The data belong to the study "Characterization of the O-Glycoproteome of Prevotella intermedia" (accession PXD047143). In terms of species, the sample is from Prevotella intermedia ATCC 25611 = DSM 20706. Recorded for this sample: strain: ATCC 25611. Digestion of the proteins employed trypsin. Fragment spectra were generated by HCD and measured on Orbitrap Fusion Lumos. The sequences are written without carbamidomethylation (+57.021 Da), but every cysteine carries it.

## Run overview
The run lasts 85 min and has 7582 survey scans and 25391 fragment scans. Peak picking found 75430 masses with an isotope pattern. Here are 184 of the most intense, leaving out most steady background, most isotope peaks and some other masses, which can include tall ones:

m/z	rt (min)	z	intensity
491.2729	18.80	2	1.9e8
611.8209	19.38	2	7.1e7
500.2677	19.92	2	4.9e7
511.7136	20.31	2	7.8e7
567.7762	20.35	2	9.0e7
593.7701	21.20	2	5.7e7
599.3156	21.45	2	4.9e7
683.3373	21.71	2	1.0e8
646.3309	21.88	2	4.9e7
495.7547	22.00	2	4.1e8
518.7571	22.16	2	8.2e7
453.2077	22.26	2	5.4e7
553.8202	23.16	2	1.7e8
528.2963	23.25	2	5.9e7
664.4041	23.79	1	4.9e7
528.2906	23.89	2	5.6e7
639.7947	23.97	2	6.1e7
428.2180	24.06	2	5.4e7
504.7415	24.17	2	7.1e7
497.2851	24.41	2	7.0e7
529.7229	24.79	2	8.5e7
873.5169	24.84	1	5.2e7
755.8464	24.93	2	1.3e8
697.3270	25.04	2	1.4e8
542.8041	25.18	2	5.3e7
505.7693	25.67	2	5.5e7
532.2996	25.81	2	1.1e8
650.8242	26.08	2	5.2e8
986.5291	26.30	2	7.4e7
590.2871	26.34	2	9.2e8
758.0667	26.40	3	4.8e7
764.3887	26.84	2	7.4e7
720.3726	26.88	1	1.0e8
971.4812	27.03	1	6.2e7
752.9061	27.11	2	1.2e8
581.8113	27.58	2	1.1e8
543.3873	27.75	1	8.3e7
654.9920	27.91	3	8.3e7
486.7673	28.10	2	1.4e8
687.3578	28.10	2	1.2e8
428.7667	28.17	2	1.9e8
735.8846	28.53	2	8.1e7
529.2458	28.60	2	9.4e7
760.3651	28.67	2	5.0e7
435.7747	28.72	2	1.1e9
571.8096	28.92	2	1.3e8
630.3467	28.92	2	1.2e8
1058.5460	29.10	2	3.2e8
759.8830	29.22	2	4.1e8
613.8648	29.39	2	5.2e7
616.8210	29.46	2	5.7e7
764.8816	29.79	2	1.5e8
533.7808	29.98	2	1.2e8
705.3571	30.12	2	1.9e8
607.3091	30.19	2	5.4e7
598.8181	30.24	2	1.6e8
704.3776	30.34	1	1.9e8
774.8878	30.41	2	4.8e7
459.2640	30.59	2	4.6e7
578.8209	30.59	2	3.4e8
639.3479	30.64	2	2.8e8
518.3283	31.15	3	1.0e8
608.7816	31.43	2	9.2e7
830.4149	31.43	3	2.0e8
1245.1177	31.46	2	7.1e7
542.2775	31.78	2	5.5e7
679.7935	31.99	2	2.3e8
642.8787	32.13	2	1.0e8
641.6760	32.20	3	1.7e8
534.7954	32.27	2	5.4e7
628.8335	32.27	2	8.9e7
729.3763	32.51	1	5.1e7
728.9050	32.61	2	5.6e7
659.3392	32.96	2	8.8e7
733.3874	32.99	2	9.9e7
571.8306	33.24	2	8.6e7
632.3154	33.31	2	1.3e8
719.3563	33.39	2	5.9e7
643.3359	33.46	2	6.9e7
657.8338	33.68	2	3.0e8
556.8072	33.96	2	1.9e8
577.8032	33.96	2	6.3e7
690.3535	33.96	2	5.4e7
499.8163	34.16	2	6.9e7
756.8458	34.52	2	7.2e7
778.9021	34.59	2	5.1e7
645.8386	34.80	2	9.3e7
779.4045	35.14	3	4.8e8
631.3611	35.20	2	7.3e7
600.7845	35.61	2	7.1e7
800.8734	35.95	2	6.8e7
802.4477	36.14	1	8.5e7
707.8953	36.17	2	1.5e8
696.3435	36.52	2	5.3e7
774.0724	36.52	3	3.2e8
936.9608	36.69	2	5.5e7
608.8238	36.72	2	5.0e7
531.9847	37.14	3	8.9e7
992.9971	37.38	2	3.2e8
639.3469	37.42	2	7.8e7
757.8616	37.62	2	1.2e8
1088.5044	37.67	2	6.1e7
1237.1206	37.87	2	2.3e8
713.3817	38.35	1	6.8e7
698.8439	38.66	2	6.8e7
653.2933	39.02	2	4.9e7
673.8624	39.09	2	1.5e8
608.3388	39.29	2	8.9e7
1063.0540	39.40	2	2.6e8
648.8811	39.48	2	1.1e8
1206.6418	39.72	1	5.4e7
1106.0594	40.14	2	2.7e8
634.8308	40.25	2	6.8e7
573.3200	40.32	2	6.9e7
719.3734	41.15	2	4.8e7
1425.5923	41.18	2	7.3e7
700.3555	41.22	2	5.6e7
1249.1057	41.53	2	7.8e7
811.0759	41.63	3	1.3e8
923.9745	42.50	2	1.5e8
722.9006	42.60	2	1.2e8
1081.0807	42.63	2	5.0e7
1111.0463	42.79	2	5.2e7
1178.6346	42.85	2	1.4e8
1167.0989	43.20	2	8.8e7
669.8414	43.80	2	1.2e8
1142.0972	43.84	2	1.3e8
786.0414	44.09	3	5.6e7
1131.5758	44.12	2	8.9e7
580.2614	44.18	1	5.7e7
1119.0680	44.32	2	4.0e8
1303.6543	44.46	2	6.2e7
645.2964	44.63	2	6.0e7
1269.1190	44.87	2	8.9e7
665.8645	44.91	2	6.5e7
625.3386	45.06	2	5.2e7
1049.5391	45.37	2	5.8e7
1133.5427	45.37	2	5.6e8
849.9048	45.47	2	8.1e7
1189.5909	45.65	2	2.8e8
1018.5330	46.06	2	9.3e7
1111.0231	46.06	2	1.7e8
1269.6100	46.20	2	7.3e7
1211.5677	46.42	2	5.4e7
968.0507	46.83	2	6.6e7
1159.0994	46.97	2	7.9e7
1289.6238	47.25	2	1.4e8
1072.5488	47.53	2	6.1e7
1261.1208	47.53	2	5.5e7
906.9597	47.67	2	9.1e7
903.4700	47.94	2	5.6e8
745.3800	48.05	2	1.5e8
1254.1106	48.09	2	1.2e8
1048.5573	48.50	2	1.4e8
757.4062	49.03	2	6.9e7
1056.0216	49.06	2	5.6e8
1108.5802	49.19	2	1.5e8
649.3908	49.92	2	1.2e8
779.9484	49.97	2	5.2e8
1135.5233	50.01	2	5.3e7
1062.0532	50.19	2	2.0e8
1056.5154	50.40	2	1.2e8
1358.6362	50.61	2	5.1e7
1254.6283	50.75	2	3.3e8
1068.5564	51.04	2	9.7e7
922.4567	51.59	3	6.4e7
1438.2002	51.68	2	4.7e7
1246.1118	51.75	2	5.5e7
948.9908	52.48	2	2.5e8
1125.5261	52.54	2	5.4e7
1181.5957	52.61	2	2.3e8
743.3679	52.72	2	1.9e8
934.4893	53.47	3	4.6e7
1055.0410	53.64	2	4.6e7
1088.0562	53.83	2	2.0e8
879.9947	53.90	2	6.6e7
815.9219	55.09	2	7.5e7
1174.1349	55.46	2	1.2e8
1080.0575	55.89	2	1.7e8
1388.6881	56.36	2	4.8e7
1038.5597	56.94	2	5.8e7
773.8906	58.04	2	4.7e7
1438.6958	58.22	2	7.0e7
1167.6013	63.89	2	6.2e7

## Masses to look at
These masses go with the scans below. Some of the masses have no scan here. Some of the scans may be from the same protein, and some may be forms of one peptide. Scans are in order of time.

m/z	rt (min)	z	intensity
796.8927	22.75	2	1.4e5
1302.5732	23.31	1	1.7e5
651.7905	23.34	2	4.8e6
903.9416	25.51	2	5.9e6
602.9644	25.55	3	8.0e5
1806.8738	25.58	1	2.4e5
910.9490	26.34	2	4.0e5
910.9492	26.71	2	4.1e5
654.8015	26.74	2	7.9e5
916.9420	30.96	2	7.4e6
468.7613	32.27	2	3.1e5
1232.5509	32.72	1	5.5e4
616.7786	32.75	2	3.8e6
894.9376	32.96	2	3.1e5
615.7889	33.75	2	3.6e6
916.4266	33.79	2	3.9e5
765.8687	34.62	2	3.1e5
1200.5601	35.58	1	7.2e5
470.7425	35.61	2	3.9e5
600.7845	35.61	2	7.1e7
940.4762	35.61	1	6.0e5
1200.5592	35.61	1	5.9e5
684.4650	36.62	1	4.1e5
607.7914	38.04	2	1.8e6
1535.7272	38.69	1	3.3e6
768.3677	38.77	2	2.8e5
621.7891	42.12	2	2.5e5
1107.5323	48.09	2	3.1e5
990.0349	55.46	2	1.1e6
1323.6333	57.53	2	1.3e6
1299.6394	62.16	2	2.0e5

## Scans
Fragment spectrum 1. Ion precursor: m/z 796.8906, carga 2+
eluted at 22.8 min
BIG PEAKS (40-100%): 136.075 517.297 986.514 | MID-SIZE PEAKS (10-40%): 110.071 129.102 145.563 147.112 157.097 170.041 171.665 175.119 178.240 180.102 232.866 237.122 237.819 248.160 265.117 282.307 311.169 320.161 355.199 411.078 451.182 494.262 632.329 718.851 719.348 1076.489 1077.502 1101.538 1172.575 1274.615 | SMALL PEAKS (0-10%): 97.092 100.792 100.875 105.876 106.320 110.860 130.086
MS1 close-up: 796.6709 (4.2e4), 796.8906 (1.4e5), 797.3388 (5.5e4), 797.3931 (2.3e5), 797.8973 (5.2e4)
What each peak is:
y9: 986.514
y5: 517.297
imm Y: 136.075
y10: 1101.538
b10: 1076.489
a2: 129.102
y2: 248.160
y11: 1172.575
int YTAD: 451.182
y6: 632.329
y1: 147.112
b3: 320.161
y13^2: 718.851
int YT: 265.117
int YT-CO: 237.122
int PEK: 355.199
b2: 157.097
y1-NH3: 130.086
Best hit: GVYTADPEKDPTATK
Conf.: 99%
From: Uridylate kinase (pyrH, A0A2A6EDY8)

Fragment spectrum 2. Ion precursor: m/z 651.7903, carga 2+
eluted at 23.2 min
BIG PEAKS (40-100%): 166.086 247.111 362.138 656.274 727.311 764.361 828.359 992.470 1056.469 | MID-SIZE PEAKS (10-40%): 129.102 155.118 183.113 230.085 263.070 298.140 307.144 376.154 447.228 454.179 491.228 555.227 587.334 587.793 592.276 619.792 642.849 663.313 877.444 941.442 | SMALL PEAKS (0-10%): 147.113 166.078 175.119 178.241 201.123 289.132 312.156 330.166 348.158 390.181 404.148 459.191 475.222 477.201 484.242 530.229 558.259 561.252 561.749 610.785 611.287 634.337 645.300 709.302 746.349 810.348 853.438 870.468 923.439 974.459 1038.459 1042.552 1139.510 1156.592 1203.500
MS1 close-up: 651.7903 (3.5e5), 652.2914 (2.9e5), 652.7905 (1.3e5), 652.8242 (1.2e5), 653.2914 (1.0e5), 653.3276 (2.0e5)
What each peak is:
y7: 828.359
b3: 362.138
y9: 1056.469
b2: 247.111
y9-CH4SO: 992.470
y6: 727.311
y7-CH4SO: 764.361
y5: 656.274
int M[+15.9949]D: 263.070
y2: 307.144
y8: 941.442
p-CH4SO^2: 619.792
y4: 555.227
y6-CH4SO: 663.313
int M[+15.9949]DL: 376.154
y3: 454.179
a4: 447.228
b2-CH4SO: 183.113
y5-CH4SO: 592.276
y8-CH4SO: 877.444
b3-CH4SO: 298.140
y1-H2O: 129.102
y4-CH4SO: 491.228
y9-H2O: 1038.459
b4: 475.222
y3-CH4SO: 390.181
int DLT-H2O: 312.156
y1: 147.113
y10: 1203.500
y7-H2O: 810.348
b5-H2O: 558.259
y10-CH4SO: 1139.510
int M[+15.9949]DLT: 477.201
y8-H2O: 923.439
y2-H2O: 289.132
int DLT: 330.166
y6-H2O: 709.302
Best hit: VM[+15.9949]DLTATTM[+15.9949]CK
Conf.: 99%
From: Uridylate kinase (pyrH, A0A2A6EDY8)

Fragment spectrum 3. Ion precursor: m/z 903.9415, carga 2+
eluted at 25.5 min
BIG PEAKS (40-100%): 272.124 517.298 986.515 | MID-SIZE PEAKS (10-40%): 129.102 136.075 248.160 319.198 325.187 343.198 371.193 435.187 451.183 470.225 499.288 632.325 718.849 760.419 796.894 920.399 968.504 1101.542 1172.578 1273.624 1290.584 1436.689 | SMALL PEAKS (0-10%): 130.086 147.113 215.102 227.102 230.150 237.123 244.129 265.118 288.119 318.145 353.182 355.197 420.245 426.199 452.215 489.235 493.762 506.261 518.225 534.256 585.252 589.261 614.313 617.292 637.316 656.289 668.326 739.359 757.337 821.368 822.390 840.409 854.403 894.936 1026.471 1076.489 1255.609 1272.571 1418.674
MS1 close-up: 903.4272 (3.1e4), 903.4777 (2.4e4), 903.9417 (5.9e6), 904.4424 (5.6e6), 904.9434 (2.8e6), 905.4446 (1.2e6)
Against scan 1, this peptide measures about 214.10 Da heavier. The peaks in common include that scan's y1, y2, y5, y6, y9, y10, y11 and y13^2. Moved by the same mass: scan 1's b2 to 371.193 (b4 here), b3 to 534.256 (b5 here), b10 to 1290.584 (b12 here).
What each peak is:
y5: 517.298
y9: 986.515
b3: 272.124
a4: 343.198
y12: 1273.624
b12: 1290.584
y13: 1436.689
y10: 1101.542
b4: 371.193
y11: 1172.578
int DPEK: 470.225
y2: 248.160
y6: 632.325
y1-H2O: 129.102
y13^2: 718.849
int YTAD: 451.183
y7: 760.419
imm Y: 136.075
int DGVY: 435.187
y3: 319.198
y9-H2O: 968.504
y15^2: 796.894
y5-H2O: 499.288
int YT: 265.118
b2: 215.102
int PEK: 355.197
y1: 147.113
b8: 821.368
a5: 506.261
y9^2: 493.762
b4-H2O: 353.182
a3: 244.129
y16^2: 854.403
p-H2O^2: 894.936
int YT-CO: 237.123
y6-H2O: 614.313
b12-H2O: 1272.571
int PE: 227.102
b5: 534.256
int TAD: 288.119
y12^2: 637.316
y13-H2O: 1418.674
y4: 420.245
b6-H2O: 617.292
y2-H2O: 230.150
y1-NH3: 130.086
int PEKDPT: 668.326
y12-H2O: 1255.609
Best hit: VDGVYTADPEKDPTATK
Conf.: 99%
From: Uridylate kinase (pyrH, A0A2A6EDY8)

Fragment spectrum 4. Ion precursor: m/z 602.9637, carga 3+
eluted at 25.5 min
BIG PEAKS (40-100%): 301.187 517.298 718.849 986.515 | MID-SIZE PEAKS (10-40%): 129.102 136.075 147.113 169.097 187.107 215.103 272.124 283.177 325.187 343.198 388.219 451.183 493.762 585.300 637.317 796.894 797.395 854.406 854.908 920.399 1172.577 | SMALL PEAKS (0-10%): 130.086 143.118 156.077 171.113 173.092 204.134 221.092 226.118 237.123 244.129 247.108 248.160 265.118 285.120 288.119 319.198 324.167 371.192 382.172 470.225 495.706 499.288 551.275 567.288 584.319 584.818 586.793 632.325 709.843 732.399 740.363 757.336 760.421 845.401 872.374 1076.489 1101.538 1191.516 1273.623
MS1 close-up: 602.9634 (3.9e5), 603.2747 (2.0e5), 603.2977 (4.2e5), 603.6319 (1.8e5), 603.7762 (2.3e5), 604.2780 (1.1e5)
The same neutral mass as scan 3, at another charge and at about the same time. The peaks in common include that scan's y9^2, y10, y11, y12, y12^2, y13^2, y15^2 and y16^2.
What each peak is:
y3-H2O: 301.187
y5: 517.298
y9: 986.515
y13^2: 718.849
b3: 272.124
y15^2 13C: 797.395
b2: 215.103
y16^2 13C: 854.908
y9^2: 493.762
y1-H2O: 129.102
y15^2: 796.894
imm Y: 136.075
a2: 187.107
y16^2: 854.406
y12^2: 637.317
a4: 343.198
y11: 1172.577
y1: 147.113
int YTAD: 451.183
y10: 1101.538
y11^2: 586.793
y2: 248.160
int DPEK: 470.225
int YT-CO: 237.123
int YT: 265.118
y12: 1273.623
a3: 244.129
y7: 760.421
y13-H2O^2: 709.843
y6: 632.325
y3: 319.198
int TAD: 288.119
y16-H2O^2: 845.401
b4: 371.192
y5-H2O: 499.288
int YT-H2O: 247.108
int TA: 173.092
y10^2: 551.275
y1-NH3: 130.086
Best hit: VDGVYTADPEKDPTATK
Conf.: 99%
From: Uridylate kinase (pyrH, A0A2A6EDY8)

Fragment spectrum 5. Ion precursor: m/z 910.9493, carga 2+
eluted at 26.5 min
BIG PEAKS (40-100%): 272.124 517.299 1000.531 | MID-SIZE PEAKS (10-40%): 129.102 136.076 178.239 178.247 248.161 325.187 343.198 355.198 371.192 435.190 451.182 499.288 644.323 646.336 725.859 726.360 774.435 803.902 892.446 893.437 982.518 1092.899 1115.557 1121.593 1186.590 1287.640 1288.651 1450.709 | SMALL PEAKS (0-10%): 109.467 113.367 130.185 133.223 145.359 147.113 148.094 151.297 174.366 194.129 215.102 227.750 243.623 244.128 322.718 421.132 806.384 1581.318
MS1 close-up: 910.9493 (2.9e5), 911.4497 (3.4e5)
What each peak is: none made
Best hit: no confident match

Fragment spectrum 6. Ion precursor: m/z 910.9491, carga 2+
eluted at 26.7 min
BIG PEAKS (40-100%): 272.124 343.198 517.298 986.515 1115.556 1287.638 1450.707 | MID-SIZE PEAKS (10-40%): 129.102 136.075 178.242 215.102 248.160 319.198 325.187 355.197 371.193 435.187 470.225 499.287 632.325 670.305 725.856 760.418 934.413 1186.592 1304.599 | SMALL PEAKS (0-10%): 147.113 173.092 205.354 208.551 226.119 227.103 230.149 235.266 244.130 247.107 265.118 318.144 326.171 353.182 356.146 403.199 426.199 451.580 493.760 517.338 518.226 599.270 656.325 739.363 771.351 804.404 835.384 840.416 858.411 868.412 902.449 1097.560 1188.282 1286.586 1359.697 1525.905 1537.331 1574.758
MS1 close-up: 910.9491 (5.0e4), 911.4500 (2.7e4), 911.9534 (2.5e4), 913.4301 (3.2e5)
What each peak is: none made
Best hit: no peptide assigned

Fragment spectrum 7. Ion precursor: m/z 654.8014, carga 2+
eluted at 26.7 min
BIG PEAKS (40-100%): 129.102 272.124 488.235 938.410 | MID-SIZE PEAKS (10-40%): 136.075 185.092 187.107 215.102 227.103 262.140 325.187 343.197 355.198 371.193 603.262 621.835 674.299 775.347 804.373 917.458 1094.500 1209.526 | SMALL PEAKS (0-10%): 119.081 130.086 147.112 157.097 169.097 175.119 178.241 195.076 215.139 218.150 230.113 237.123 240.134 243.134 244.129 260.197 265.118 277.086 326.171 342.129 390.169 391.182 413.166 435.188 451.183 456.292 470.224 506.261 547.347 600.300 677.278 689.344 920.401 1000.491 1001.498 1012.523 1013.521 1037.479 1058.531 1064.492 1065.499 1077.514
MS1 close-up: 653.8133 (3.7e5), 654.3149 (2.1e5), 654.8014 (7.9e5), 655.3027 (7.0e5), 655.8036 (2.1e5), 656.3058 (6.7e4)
Compared with scan 3, the neutral mass is about 498.28 Da lighter. Recurring here: that scan's b2, b3 and b4. Shifted by that mass: that scan's y7 to 262.140 (y2 here), y9 to 488.235 (y4 here), y10 to 603.262 (y5 here), y11 to 674.299 (y6 here), y12 to 775.347 (y7 here).
What each peak is:
y4: 488.235
y8: 938.410
b3: 272.124
int GV-CO: 129.102
y7: 775.347
a4: 343.197
y10: 1094.500
b2: 215.102
int PEK: 355.198
y2: 262.140
a2: 187.107
y11: 1209.526
int PE: 227.103
imm Y: 136.075
y6: 674.299
b4: 371.193
y5: 603.262
int YTAD: 451.183
a3: 244.129
y4-H2O: 470.224
y9: 1037.479
int DGVY: 435.188
int YT: 265.118
y8-H2O: 920.401
y3: 391.182
int DPE: 342.129
int GV: 157.097
int YT-CO: 237.123
int ADPE: 413.166
Best hit: VDGVYTADPEKD
Conf.: 99%
From: Uridylate kinase (pyrH, A0A2A6EDY8)

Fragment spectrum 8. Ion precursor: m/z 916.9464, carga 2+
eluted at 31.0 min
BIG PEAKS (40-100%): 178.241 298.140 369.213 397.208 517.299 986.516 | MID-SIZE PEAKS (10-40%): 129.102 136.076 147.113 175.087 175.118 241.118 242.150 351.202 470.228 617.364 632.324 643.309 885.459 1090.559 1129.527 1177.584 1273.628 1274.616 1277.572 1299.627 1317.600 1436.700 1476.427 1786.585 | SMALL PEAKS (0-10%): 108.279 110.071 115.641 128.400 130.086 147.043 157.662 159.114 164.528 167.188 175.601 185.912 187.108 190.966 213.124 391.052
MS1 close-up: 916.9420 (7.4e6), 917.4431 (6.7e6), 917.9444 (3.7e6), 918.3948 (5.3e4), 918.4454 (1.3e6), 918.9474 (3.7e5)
Compared with scan 4, the neutral mass is about 26.01 Da heavier. Shared peaks include that scan's y1, y5, y6, y9 and y12. Shifted by that mass: scan 4's b2 to 241.118, b3 to 298.140, b4 to 397.208.
What each peak is:
b3: 298.140
y9: 986.516
y5: 517.299
a4: 369.213
b4: 397.208
b2: 241.118
y1-H2O: 129.102
y13: 1436.700
y12: 1273.628
int DPEK: 470.228
y6: 632.324
imm Y: 136.076
y1: 147.113
b6-H2O: 643.309
a2: 213.124
y1-NH3: 130.086
Best hit: [+26.0157]-VDGVYTADPEKDPTATK
Conf.: 90%
From: Uridylate kinase (pyrH, A0A2A6EDY8)

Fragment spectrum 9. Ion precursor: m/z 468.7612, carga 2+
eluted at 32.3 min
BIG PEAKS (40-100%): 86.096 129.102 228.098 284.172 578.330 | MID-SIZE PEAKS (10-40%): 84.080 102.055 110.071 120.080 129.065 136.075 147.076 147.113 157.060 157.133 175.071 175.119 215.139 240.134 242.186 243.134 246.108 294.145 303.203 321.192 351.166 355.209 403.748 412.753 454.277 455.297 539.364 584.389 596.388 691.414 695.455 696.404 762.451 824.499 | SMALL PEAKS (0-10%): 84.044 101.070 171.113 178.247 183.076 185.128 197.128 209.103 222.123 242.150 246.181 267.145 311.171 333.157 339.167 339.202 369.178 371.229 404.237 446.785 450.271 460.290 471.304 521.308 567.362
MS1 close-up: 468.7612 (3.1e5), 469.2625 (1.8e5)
What each peak is:
y6: 578.330
imm L/I: 86.096
b3-H2O: 228.098
y1-H2O: 129.102
y7: 691.414
y8: 762.451
a2: 147.076
b2-H2O: 157.060
b2: 175.071
imm K-NH3: 84.080
b3: 246.108
y3: 303.203
imm F: 120.080
y1: 147.113
y5: 521.308
y4: 450.271
int GAFG: 333.157
int ALG: 242.150
y2: 246.181
Best hit: SSALGAFGVK
Conf.: 99%
From: Uridylate kinase (pyrH, A0A2A6EDY8)

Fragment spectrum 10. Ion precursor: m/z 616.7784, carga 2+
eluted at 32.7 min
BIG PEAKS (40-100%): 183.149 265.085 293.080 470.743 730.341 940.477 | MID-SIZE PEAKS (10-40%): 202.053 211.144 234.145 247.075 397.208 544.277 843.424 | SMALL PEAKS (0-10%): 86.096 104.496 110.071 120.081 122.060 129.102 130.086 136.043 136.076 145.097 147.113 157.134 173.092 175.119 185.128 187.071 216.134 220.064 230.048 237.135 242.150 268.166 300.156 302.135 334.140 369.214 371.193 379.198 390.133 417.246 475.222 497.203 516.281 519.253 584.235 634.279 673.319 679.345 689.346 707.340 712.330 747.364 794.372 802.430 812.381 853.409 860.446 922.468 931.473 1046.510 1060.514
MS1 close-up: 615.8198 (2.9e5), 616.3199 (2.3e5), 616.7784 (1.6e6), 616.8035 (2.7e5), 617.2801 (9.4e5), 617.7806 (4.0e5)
What each peak is:
a2: 265.085
y6: 730.341
y8: 940.477
y8^2: 470.743
b2: 293.080
int PI-CO: 183.149
y7: 843.424
y4: 544.277
y3: 397.208
y2: 234.145
int PI: 211.144
int GEF: 334.140
a1: 136.043
b3: 390.133
int PIGEFY: 707.340
y5: 673.319
imm L/I: 86.096
y1: 147.113
y1-H2O: 129.102
y8-H2O: 922.468
y2-H2O: 216.134
int IGE: 300.156
y6-H2O: 712.330
imm F: 120.081
imm Y: 136.076
int PIG: 268.166
y1-NH3: 130.086
int GEFY: 497.203
y3-H2O: 379.198
int GE: 187.071
Best hit: M[+31.9898]EPIGEFYSK
Conf.: 85%
From: Uridylate kinase (pyrH, A0A2A6EDY8)

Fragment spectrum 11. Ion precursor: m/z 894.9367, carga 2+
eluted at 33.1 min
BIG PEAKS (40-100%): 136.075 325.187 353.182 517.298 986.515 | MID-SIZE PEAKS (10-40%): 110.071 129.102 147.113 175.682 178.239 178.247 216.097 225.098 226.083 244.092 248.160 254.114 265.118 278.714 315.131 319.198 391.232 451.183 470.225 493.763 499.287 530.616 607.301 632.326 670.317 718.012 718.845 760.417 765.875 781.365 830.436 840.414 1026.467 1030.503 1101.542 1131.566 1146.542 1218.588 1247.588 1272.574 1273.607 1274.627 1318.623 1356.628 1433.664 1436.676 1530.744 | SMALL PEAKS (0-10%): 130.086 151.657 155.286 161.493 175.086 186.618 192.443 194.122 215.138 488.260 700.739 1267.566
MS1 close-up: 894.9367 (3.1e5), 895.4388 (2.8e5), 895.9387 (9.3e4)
Relative to scan 3, this peptide measures about 18.01 Da lighter. The peaks in common include that scan's y3, y5, y6, y7, y9, y9^2, y10 and y13^2. Moved by the same mass: scan 3's b3 to 254.114, b4 to 353.182, b12 to 1272.574.
What each peak is:
y5: 517.298
b4: 353.182
y9: 986.515
a4: 325.187
imm Y: 136.075
b12: 1272.574
y1-H2O: 129.102
y2: 248.160
int DPEK: 470.225
y10: 1101.542
int YT: 265.118
y1: 147.113
y3: 319.198
y7: 760.417
y13^2: 718.845
y9^2: 493.763
y5-H2O: 499.287
y6: 632.326
int YTAD: 451.183
b3: 254.114
b7-H2O: 670.317
y1-NH3: 130.086
Best hit: VD[-18.0106]GVYTADPEKDPTATK
Conf.: 85%
From: Uridylate kinase (pyrH, A0A2A6EDY8)

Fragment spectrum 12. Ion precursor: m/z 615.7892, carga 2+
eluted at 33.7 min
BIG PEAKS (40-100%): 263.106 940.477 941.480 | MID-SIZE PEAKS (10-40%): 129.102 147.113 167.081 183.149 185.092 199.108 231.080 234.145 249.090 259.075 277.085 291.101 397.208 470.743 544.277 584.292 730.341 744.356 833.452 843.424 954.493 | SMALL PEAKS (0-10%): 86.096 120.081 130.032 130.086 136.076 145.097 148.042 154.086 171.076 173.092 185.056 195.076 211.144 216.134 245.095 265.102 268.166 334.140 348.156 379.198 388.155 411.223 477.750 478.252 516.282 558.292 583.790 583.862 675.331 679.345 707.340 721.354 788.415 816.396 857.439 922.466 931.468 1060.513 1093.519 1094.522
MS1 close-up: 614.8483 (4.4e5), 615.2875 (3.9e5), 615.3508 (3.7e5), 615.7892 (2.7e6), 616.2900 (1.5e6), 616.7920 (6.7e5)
Against scan 10, this peptide measures about 1.98 Da lighter. The peaks in common include that scan's y1, y2, y3, y4, y6, y7, y8 and y8^2. Shifted by that mass: that scan's b2 to 291.101, b3 to 388.155.
What each peak is:
a2: 263.106
y8 13C: 941.480
y8: 940.477
y6: 730.341
int PI-CO: 183.149
y4: 544.277
y3: 397.208
b2: 291.101
y2: 234.145
y7: 843.424
y8^2: 470.743
y1-H2O: 129.102
y1: 147.113
int PI: 211.144
p-CH4SO^2: 583.790
imm Y: 136.076
int GEF: 334.140
int PIGEFY: 707.340
imm F: 120.081
imm L/I: 86.096
int PIG: 268.166
y8-H2O: 922.466
y1-NH3: 130.086
y2-H2O: 216.134
int E[+14.0157]PIG: 411.223
y3-H2O: 379.198
b3: 388.155
Best hit: M[+15.9949]E[+14.0157]PIGEFYSK
Conf.: 90%
From: Uridylate kinase (pyrH, A0A2A6EDY8)

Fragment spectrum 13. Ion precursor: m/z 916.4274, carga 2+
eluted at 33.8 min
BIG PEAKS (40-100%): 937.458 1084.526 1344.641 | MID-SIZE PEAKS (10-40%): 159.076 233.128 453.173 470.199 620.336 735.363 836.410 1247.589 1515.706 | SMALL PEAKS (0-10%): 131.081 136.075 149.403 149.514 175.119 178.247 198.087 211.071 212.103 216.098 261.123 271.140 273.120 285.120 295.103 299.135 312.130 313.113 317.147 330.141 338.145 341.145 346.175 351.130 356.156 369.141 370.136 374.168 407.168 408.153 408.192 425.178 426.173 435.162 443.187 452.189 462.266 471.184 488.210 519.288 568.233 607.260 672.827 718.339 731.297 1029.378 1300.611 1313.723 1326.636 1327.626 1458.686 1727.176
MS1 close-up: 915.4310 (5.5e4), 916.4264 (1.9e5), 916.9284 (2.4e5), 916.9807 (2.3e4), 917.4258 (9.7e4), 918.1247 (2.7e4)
What each peak is:
y12: 1344.641
y10: 1084.526
y9: 937.458
y6: 620.336
y8: 836.410
y11: 1247.589
int PY-CO: 233.128
y7: 735.363
b2: 159.076
b6-H2O: 470.199
y14: 1515.706
y1: 175.119
int PY: 261.123
y12^2: 672.827
y13: 1458.686
int GTGN: 330.141
y12-NH3: 1327.626
y5: 519.288
b5-H2O: 356.156
b6-NH3: 471.184
b6: 488.210
b3: 216.098
y12-H2O: 1326.636
int TGN: 273.120
a5: 346.175
a2: 131.081
imm Y: 136.075
b4: 317.147
b8-NH3: 731.297
int NP: 212.103
b4-H2O: 299.135
int PYF: 408.192
b3-H2O: 198.087
b5: 374.168
b7-NH3: 568.233
y7-NH3: 718.339
y4: 462.266
Best hit: SAGTGNPYFTTDTGSSLR
Conf.: 99%
From: Uridylate kinase (pyrH, A0A2A6EDY8)

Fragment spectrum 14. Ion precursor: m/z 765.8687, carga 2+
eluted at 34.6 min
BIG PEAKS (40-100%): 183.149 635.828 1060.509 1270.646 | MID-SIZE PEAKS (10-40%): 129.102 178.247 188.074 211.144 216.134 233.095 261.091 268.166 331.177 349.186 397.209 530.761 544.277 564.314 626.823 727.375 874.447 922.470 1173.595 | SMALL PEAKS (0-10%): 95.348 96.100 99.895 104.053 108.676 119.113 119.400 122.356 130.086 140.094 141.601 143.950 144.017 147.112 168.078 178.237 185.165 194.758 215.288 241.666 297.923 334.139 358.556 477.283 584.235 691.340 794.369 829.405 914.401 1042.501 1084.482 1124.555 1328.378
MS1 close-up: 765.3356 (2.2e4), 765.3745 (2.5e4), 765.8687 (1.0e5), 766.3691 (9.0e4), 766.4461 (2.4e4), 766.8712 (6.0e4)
What each peak is:
y8: 1060.509
int PI-CO: 183.149
y10^2: 635.828
y10: 1270.646
y2-H2O: 331.177
b2: 261.091
a2: 233.095
int PI: 211.144
y9: 1173.595
y6: 874.447
y10-H2O^2: 626.823
y5: 727.375
int EPIG: 397.209
int PIG: 268.166
int PIGEF: 544.277
y4: 564.314
y1-H2O: 129.102
y8^2: 530.761
y2: 349.186
int SK: 216.134
y11-H2O^2: 691.340
imm M: 104.053
y8-H2O: 1042.501
y1: 147.112
y3: 477.283
int GEF: 334.139
y1-NH3: 130.086
Best hit: MEPIGEFYSKW[+15.9949]K
Conf.: 90%
From: Uridylate kinase (pyrH, A0A2A6EDY8)

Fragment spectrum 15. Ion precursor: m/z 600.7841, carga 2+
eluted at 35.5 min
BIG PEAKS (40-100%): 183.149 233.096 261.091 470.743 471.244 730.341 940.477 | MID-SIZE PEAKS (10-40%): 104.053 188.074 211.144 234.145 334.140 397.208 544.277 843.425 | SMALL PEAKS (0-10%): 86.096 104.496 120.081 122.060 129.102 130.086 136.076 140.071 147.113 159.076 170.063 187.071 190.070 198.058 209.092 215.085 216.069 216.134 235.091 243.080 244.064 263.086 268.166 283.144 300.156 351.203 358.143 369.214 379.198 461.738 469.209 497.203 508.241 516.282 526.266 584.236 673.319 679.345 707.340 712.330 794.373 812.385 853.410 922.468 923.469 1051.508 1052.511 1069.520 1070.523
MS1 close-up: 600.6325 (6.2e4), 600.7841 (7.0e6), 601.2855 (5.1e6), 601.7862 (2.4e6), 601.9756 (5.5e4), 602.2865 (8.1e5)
Relative to scan 10, this peptide measures about 31.99 Da lighter. The peaks in common include scan 10's y2, y3, y4, y5, y6, y7, y8 and y8^2. Moved by the same mass: that scan's b2 to 261.091, b3 to 358.143.
What each peak is:
y6: 730.341
a2: 233.096
int PI-CO: 183.149
y8: 940.477
y8^2 13C: 471.244
y8^2: 470.743
b2: 261.091
y7: 843.425
y4: 544.277
y3: 397.208
imm M: 104.053
int PI: 211.144
y2: 234.145
int GEF: 334.140
int PIGEFY: 707.340
y1: 147.113
y1-H2O: 129.102
y5: 673.319
int PIG: 268.166
imm L/I: 86.096
y3-H2O: 379.198
y8-H2O 13C: 923.469
y8-H2O: 922.468
imm F: 120.081
imm Y: 136.076
y6-H2O: 712.330
int GEFY: 497.203
b3: 358.143
y2-H2O: 216.134
y9-H2O: 1051.508
int IGE: 300.156
y9 13C: 1070.523
y1-NH3: 130.086
y9: 1069.520
b2-H2O: 243.080
int GE: 187.071
y8-H2O^2: 461.738
y4-H2O: 526.266
int GE-CO: 159.076
Best hit: MEPIGEFYSK
Conf.: 99%
From: Uridylate kinase (pyrH, A0A2A6EDY8)

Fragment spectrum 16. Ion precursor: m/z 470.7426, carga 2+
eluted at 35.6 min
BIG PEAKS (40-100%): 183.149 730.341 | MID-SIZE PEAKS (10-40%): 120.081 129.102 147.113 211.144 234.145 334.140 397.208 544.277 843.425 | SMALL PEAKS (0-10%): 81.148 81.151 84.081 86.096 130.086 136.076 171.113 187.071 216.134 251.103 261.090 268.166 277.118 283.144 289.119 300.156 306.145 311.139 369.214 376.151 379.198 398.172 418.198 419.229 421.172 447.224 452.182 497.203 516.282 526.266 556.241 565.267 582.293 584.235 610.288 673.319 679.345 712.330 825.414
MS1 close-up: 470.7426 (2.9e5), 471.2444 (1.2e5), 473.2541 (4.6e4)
Against scan 15, this peptide measures about 260.08 Da lighter. The two peak together, so the shorter may have broken off the longer in the ion source. Recurring here: scan 15's y1, y2, y5, y6 and y7.
What each peak is:
a2: 183.149
y6: 730.341
y2: 234.145
y7: 843.425
b4: 397.208
int GEF: 334.140
b5: 544.277
b2: 211.144
y1: 147.113
y1-H2O: 129.102
imm F: 120.081
imm Y: 136.076
imm L/I: 86.096
y2-H2O: 216.134
y1-NH3: 130.086
imm K-NH3: 84.081
int GE: 187.071
int GEFY: 497.203
int IGE: 300.156
int FY-CO: 283.144
y6-H2O: 712.330
b3: 268.166
y5: 673.319
int FY: 311.139
b4-H2O: 379.198
int IGEF: 447.224
int FYS: 398.172
int EF: 277.118
a5: 516.282
y7-H2O: 825.414
int YS: 251.103
a4: 369.214
b5-H2O: 526.266
int IG: 171.113
Best hit: PIGEFYSK
Conf.: 99%
From: Uridylate kinase (pyrH, A0A2A6EDY8)

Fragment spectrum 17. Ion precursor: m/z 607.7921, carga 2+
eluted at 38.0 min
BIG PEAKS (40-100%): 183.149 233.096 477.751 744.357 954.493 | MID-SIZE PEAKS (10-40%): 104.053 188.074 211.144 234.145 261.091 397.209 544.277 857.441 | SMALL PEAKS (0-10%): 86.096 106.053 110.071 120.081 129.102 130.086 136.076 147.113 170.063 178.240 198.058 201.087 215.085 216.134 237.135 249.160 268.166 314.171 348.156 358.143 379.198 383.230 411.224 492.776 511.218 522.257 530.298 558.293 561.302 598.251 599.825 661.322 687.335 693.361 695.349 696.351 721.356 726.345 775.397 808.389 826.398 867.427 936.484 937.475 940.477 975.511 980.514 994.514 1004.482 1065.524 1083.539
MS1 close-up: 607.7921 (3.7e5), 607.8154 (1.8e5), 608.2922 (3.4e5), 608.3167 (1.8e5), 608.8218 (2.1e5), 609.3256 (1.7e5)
Against scan 15, the neutral mass is about 14.02 Da heavier. The peaks in common include that scan's b2, b3, y1, y2, y3 and y4. Moved by the same mass, divided by the ion's charge: scan 15's y5 to 687.335, y6 to 744.357, y7 to 857.441, y8 to 954.493, y8^2 to 477.751.
What each peak is:
y6: 744.357
y8: 954.493
y8^2: 477.751
int PI-CO: 183.149
a2: 233.096
b2: 261.091
y7: 857.441
int PI: 211.144
imm M: 104.053
y4: 544.277
y2: 234.145
y3: 397.209
int PIGE[+14.0157]FY: 721.356
int GE[+14.0157]F: 348.156
int PIGE[+14.0157]F: 558.293
int PIGE[+14.0157]: 411.224
y1: 147.113
y5: 687.335
y1-H2O: 129.102
int PIG: 268.166
imm L/I: 86.096
imm F: 120.081
imm Y: 136.076
y9-H2O: 1065.524
y8-H2O: 936.484
int GE[+14.0157]FY: 511.218
int GE[+14.0157]: 201.087
y1-NH3: 130.086
y8-NH3: 937.475
y9: 1083.539
y3-H2O: 379.198
y2-H2O: 216.134
y6-H2O: 726.345
b3: 358.143
int IGE[+14.0157]: 314.171
Best hit: MEPIGE[+14.0157]FYSK
Conf.: 90%
From: Uridylate kinase (pyrH, A0A2A6EDY8)

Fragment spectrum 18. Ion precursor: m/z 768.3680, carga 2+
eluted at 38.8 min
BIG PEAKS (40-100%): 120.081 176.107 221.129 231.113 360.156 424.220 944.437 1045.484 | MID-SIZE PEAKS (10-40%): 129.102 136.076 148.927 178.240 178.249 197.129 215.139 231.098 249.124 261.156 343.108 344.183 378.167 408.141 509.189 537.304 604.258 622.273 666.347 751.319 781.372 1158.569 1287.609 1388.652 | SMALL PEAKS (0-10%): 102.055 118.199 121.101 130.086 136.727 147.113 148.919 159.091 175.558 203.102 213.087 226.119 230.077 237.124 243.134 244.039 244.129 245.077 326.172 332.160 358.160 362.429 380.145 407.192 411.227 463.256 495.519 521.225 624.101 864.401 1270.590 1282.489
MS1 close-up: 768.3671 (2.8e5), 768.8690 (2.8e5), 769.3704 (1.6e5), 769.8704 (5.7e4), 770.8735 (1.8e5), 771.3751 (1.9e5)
What each peak is:
b2-H2O: 231.113
y8: 1045.484
b3-H2O: 360.156
imm F: 120.081
a2: 221.129
y7: 944.437
y3: 424.220
b2: 249.124
b3: 378.167
y10: 1287.609
y2: 261.156
int TYDE: 509.189
y6: 781.372
y9: 1158.569
int TE: 231.098
y1-H2O: 129.102
int IT: 215.139
y4: 537.304
imm Y: 136.076
y5: 666.347
int YDE: 408.141
int IT-H2O: 197.129
int TEI: 344.183
y11: 1388.652
int TEI-H2O: 326.172
imm E: 102.055
y1: 147.113
int TE-CO: 203.102
int EI: 243.134
int DEI: 358.160
y10-NH3: 1270.590
int TYD: 380.145
int YDEI: 521.225
int DE: 245.077
y2-NH3: 244.129
int TE-H2O: 213.087
y3-NH3: 407.192
y1-NH3: 130.086
Best hit: FTEITYDEIYNK
Conf.: 99%
From: Uridylate kinase (pyrH, A0A2A6EDY8)

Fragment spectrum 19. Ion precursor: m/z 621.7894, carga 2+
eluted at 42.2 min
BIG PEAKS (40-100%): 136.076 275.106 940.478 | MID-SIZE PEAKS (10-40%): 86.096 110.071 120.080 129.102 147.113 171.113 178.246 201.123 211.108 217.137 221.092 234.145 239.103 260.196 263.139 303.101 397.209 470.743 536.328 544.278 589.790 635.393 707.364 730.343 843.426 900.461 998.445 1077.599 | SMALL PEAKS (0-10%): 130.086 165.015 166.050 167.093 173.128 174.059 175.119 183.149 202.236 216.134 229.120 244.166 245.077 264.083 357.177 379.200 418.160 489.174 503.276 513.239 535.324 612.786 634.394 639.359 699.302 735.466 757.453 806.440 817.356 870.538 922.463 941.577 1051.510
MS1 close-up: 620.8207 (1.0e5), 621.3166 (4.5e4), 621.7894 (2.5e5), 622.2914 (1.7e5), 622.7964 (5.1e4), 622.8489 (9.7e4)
Compared with scan 12, this peptide measures about 12.00 Da heavier. Shared peaks include scan 12's y1, y2, y3, y4, y6, y7, y8 and y8^2. Shifted by that mass: scan 12's b2 to 303.101.
What each peak is:
y8: 940.478
a2: 275.106
imm Y: 136.076
b2: 303.101
y6: 730.343
imm L/I: 86.096
y1-H2O: 129.102
y4: 544.278
b2-CH4SO: 239.103
y2: 234.145
y1: 147.113
y3: 397.209
p-CH4SO^2: 589.790
y8^2: 470.743
imm F: 120.080
int IG: 171.113
y7: 843.426
b1: 174.059
y1-NH3: 130.086
y8-H2O: 922.463
b6: 699.302
b4: 513.239
y9-H2O: 1051.510
p-H2O^2: 612.786
y3-H2O: 379.200
y2-H2O: 216.134
Best hit: [+26.0157]-M[+15.9949]EPIGEFYSK
Conf.: 90%
From: Uridylate kinase (pyrH, A0A2A6EDY8)

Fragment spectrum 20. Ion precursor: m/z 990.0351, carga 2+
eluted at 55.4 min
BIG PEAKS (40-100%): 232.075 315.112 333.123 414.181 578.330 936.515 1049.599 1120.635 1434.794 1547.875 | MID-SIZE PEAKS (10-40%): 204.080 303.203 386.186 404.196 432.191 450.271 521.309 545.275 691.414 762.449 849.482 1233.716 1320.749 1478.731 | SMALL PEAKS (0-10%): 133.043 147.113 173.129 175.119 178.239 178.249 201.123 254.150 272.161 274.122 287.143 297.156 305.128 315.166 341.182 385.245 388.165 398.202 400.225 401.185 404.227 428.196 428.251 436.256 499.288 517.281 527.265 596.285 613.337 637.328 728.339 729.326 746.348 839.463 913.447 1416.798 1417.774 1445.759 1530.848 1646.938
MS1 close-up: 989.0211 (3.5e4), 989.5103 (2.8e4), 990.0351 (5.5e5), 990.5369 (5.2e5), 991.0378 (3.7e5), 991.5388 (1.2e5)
Relative to scan 9, this peptide measures about 1042.55 Da heavier. Recurring here: that scan's y1, y3, y4, y5, y6, y7 and y8.
What each peak is:
b3-H2O: 315.112
b3: 333.123
b4-H2O: 414.181
y15: 1434.794
y12: 1120.635
y10: 936.515
y11: 1049.599
y6: 578.330
y16: 1547.875
b2: 232.075
y14: 1320.749
y4: 450.271
y13: 1233.716
b4: 432.191
y9: 849.482
y7: 691.414
a2: 204.080
y3: 303.203
a4: 404.196
y8: 762.449
y5: 521.309
b5: 545.275
int INS: 315.166
y16-NH3: 1530.848
a1: 133.043
y15-NH3: 1417.774
a5: 517.281
int ATV-H2O: 254.150
int TV-CO: 173.129
b5-H2O: 527.265
y1: 147.113
int TV: 201.123
y17: 1646.938
int ATVI: 385.245
int ATV: 272.161
int TVIN: 428.251
b7-NH3: 729.326
b9-NH3: 913.447
b7-H2O: 728.339
int INS-H2O: 297.156
a3: 305.128
b7: 746.348
Best hit: CATVINSLALSSALGAFGVK
Conf.: 99%
From: Uridylate kinase (pyrH, A0A2A6EDY8)

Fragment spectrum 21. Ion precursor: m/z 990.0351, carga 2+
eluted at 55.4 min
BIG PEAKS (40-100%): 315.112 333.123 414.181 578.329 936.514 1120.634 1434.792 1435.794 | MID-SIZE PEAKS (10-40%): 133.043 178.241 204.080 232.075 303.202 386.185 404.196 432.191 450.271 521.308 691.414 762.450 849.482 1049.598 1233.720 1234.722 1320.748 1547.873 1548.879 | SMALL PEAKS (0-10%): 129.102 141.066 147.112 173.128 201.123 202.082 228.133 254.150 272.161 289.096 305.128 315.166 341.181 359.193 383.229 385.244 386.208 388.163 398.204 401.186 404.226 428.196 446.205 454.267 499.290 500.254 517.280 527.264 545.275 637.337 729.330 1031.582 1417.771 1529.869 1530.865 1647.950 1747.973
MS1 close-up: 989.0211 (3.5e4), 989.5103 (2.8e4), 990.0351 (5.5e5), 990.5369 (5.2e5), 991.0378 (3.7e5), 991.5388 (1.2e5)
The same precursor as scan 20 and at about the same time. Shared peaks include that scan's y9, y10, y11, y12, y13, y14, y15 and y16.
What each peak is:
b3-H2O: 315.112
b3: 333.123
b4-H2O: 414.181
y15 13C: 1435.794
y12: 1120.634
y6: 578.329
y10: 936.514
y15: 1434.792
b2: 232.075
y11: 1049.598
y4: 450.271
y16 13C: 1548.879
b4: 432.191
y16: 1547.873
y9: 849.482
y7: 691.414
y14: 1320.748
y13 13C: 1234.722
y13: 1233.720
a2: 204.080
y8: 762.450
y3: 303.202
a4: 404.196
y5: 521.308
a1: 133.043
y15-NH3: 1417.771
int TV: 201.123
int ATV-H2O: 254.150
a5: 517.280
b5: 545.275
int INS: 315.166
int ATV: 272.161
b5-H2O: 527.264
int ATVI: 385.244
y1: 147.112
y16-NH3: 1530.865
y16-H2O: 1529.869
int TV-CO: 173.128
b7-NH3: 729.330
a3: 305.128
int ALSS: 359.193
int IN: 228.133
y1-H2O: 129.102
y11-H2O: 1031.582
int NS: 202.082
Best hit: CATVINSLALSSALGAFGVK
Conf.: 99%
From: Uridylate kinase (pyrH, A0A2A6EDY8)

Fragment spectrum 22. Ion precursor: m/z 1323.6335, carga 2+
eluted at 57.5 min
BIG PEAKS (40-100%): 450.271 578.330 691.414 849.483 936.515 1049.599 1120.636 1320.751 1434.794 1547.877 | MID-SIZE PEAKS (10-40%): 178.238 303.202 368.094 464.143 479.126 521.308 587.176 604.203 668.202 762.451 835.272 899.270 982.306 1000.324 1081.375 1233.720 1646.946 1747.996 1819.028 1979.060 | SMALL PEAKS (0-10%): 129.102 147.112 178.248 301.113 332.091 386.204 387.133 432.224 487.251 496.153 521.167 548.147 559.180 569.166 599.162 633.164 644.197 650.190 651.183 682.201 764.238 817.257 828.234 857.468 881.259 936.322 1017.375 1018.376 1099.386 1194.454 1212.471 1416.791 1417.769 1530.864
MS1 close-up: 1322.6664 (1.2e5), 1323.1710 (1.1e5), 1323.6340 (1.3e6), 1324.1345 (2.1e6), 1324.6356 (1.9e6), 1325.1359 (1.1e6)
Relative to scan 20, the neutral mass is about 667.20 Da heavier. Shared peaks include that scan's y10, y11, y12, y13, y14, y15, y16 and y17. Shifted by that mass: scan 20's b2 to 899.270 (b8 here), b3 to 1000.324 (b9 here), b4 to 1099.386 (b10 here), b5 to 1212.471 (b11 here).
What each peak is:
y15: 1434.794
y10: 936.515
y16: 1547.877
y6: 578.330
y12: 1120.636
y11: 1049.599
y7: 691.414
y9: 849.483
y4: 450.271
y14: 1320.751
y8: 762.451
y18: 1747.996
y17: 1646.946
y3: 303.202
y13: 1233.720
y5: 521.308
b10-H2O: 1081.375
b6-CH4SO: 604.203
b9-H2O: 982.306
y19: 1819.028
b6: 668.202
b4: 464.143
y20: 1979.060
b8-CH4SO: 835.272
b8: 899.270
int M[+31.9898]GM[+15.9949]: 368.094
b9: 1000.324
y1: 147.112
int QM[+31.9898]GM[+15.9949]: 496.153
y15-NH3: 1417.769
y16-NH3: 1530.864
y15-H2O: 1416.791
b5: 521.167
b7: 828.234
b9-CH4SO: 936.322
b10: 1099.386
b7-CH4SO: 764.238
y1-H2O: 129.102
b8-H2O: 881.259
b11-H2O: 1194.454
b3: 301.113
b6-H2O: 650.190
b11: 1212.471
int NSLA: 386.204
Best hit: GDQM[+31.9898]GM[+15.9949]CATVINSLALSSALGAFGVK
Conf.: 90%
From: Uridylate kinase (pyrH, A0A2A6EDY8)

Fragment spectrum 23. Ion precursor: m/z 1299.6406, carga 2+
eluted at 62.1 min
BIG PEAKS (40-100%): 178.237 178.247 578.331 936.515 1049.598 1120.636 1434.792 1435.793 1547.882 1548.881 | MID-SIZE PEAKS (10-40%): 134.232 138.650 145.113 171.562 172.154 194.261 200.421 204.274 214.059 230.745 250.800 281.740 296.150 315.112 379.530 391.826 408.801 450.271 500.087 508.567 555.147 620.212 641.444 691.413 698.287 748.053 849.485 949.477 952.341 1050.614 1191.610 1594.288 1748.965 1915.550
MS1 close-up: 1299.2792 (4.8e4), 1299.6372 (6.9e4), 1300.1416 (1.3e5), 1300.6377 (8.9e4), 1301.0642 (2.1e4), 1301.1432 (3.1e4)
Compared with scan 20, this peptide measures about 619.21 Da heavier. Shared peaks include scan 20's y6, y7, y9, y10, y11, y12, y15 and y16. Shifted by that mass: scan 20's b3 to 952.341 (b9 here).
What each peak is:
y10: 936.515
y15 13C: 1435.793
y11: 1049.598
y12: 1120.636
y16 13C: 1548.881
y16: 1547.882
y6: 578.331
y15: 1434.792
y4: 450.271
y7: 691.413
y9: 849.485
b6: 620.212
b9: 952.341
Best hit: GDQMGMCATVINSLALSSALGAFGVK
Conf.: 90%
From: Uridylate kinase (pyrH, A0A2A6EDY8)

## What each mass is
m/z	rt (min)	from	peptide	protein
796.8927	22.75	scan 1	GVYTADPEKDPTATK	pyrH
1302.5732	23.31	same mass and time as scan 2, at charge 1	VM[+15.9949]DLTATTM[+15.9949]CK	pyrH
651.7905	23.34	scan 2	VM[+15.9949]DLTATTM[+15.9949]CK	pyrH
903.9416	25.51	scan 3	VDGVYTADPEKDPTATK	pyrH
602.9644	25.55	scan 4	VDGVYTADPEKDPTATK	pyrH
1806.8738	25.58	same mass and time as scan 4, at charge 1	VDGVYTADPEKDPTATK	pyrH
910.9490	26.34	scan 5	unknown	-
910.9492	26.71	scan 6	unknown	-
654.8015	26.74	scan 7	VDGVYTADPEKD	pyrH
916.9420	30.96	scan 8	[+26.0157]-VDGVYTADPEKDPTATK	pyrH
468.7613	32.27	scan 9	SSALGAFGVK	pyrH
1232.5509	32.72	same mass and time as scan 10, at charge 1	M[+31.9898]EPIGEFYSK	pyrH
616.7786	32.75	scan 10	M[+31.9898]EPIGEFYSK	pyrH
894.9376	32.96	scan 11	VD[-18.0106]GVYTADPEKDPTATK	pyrH
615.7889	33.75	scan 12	M[+15.9949]E[+14.0157]PIGEFYSK	pyrH
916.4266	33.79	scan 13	SAGTGNPYFTTDTGSSLR	pyrH
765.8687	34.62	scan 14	MEPIGEFYSKW[+15.9949]K	pyrH
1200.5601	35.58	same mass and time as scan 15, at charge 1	MEPIGEFYSK	pyrH
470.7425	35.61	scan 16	PIGEFYSK	pyrH
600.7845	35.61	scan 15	MEPIGEFYSK	pyrH
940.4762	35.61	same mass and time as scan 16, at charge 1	PIGEFYSK	pyrH
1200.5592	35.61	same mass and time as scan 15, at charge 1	MEPIGEFYSK	pyrH
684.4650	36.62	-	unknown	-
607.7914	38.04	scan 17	MEPIGE[+14.0157]FYSK	pyrH
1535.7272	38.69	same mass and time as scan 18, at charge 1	FTEITYDEIYNK	pyrH
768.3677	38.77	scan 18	FTEITYDEIYNK	pyrH
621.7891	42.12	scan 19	[+26.0157]-M[+15.9949]EPIGEFYSK	pyrH
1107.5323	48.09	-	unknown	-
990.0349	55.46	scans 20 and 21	CATVINSLALSSALGAFGVK	pyrH
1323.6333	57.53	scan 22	GDQM[+31.9898]GM[+15.9949]CATVINSLALSSALGAFGVK	pyrH
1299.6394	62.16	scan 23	GDQMGMCATVINSLALSSALGAFGVK	pyrH

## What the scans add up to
- Scans 1, 2, 3, 4, 7, 8, 9, 10, 11, 12, 13, 14, 15, 16, 17, 18, 19, 20, 21, 22 and 23: 12 peptides of Uridylate kinase (pyrH, A0A2A6EDY8). These scans cover residues 71-96, 105-116, 130-147, 162-190 and 194-204 of its 236 residues.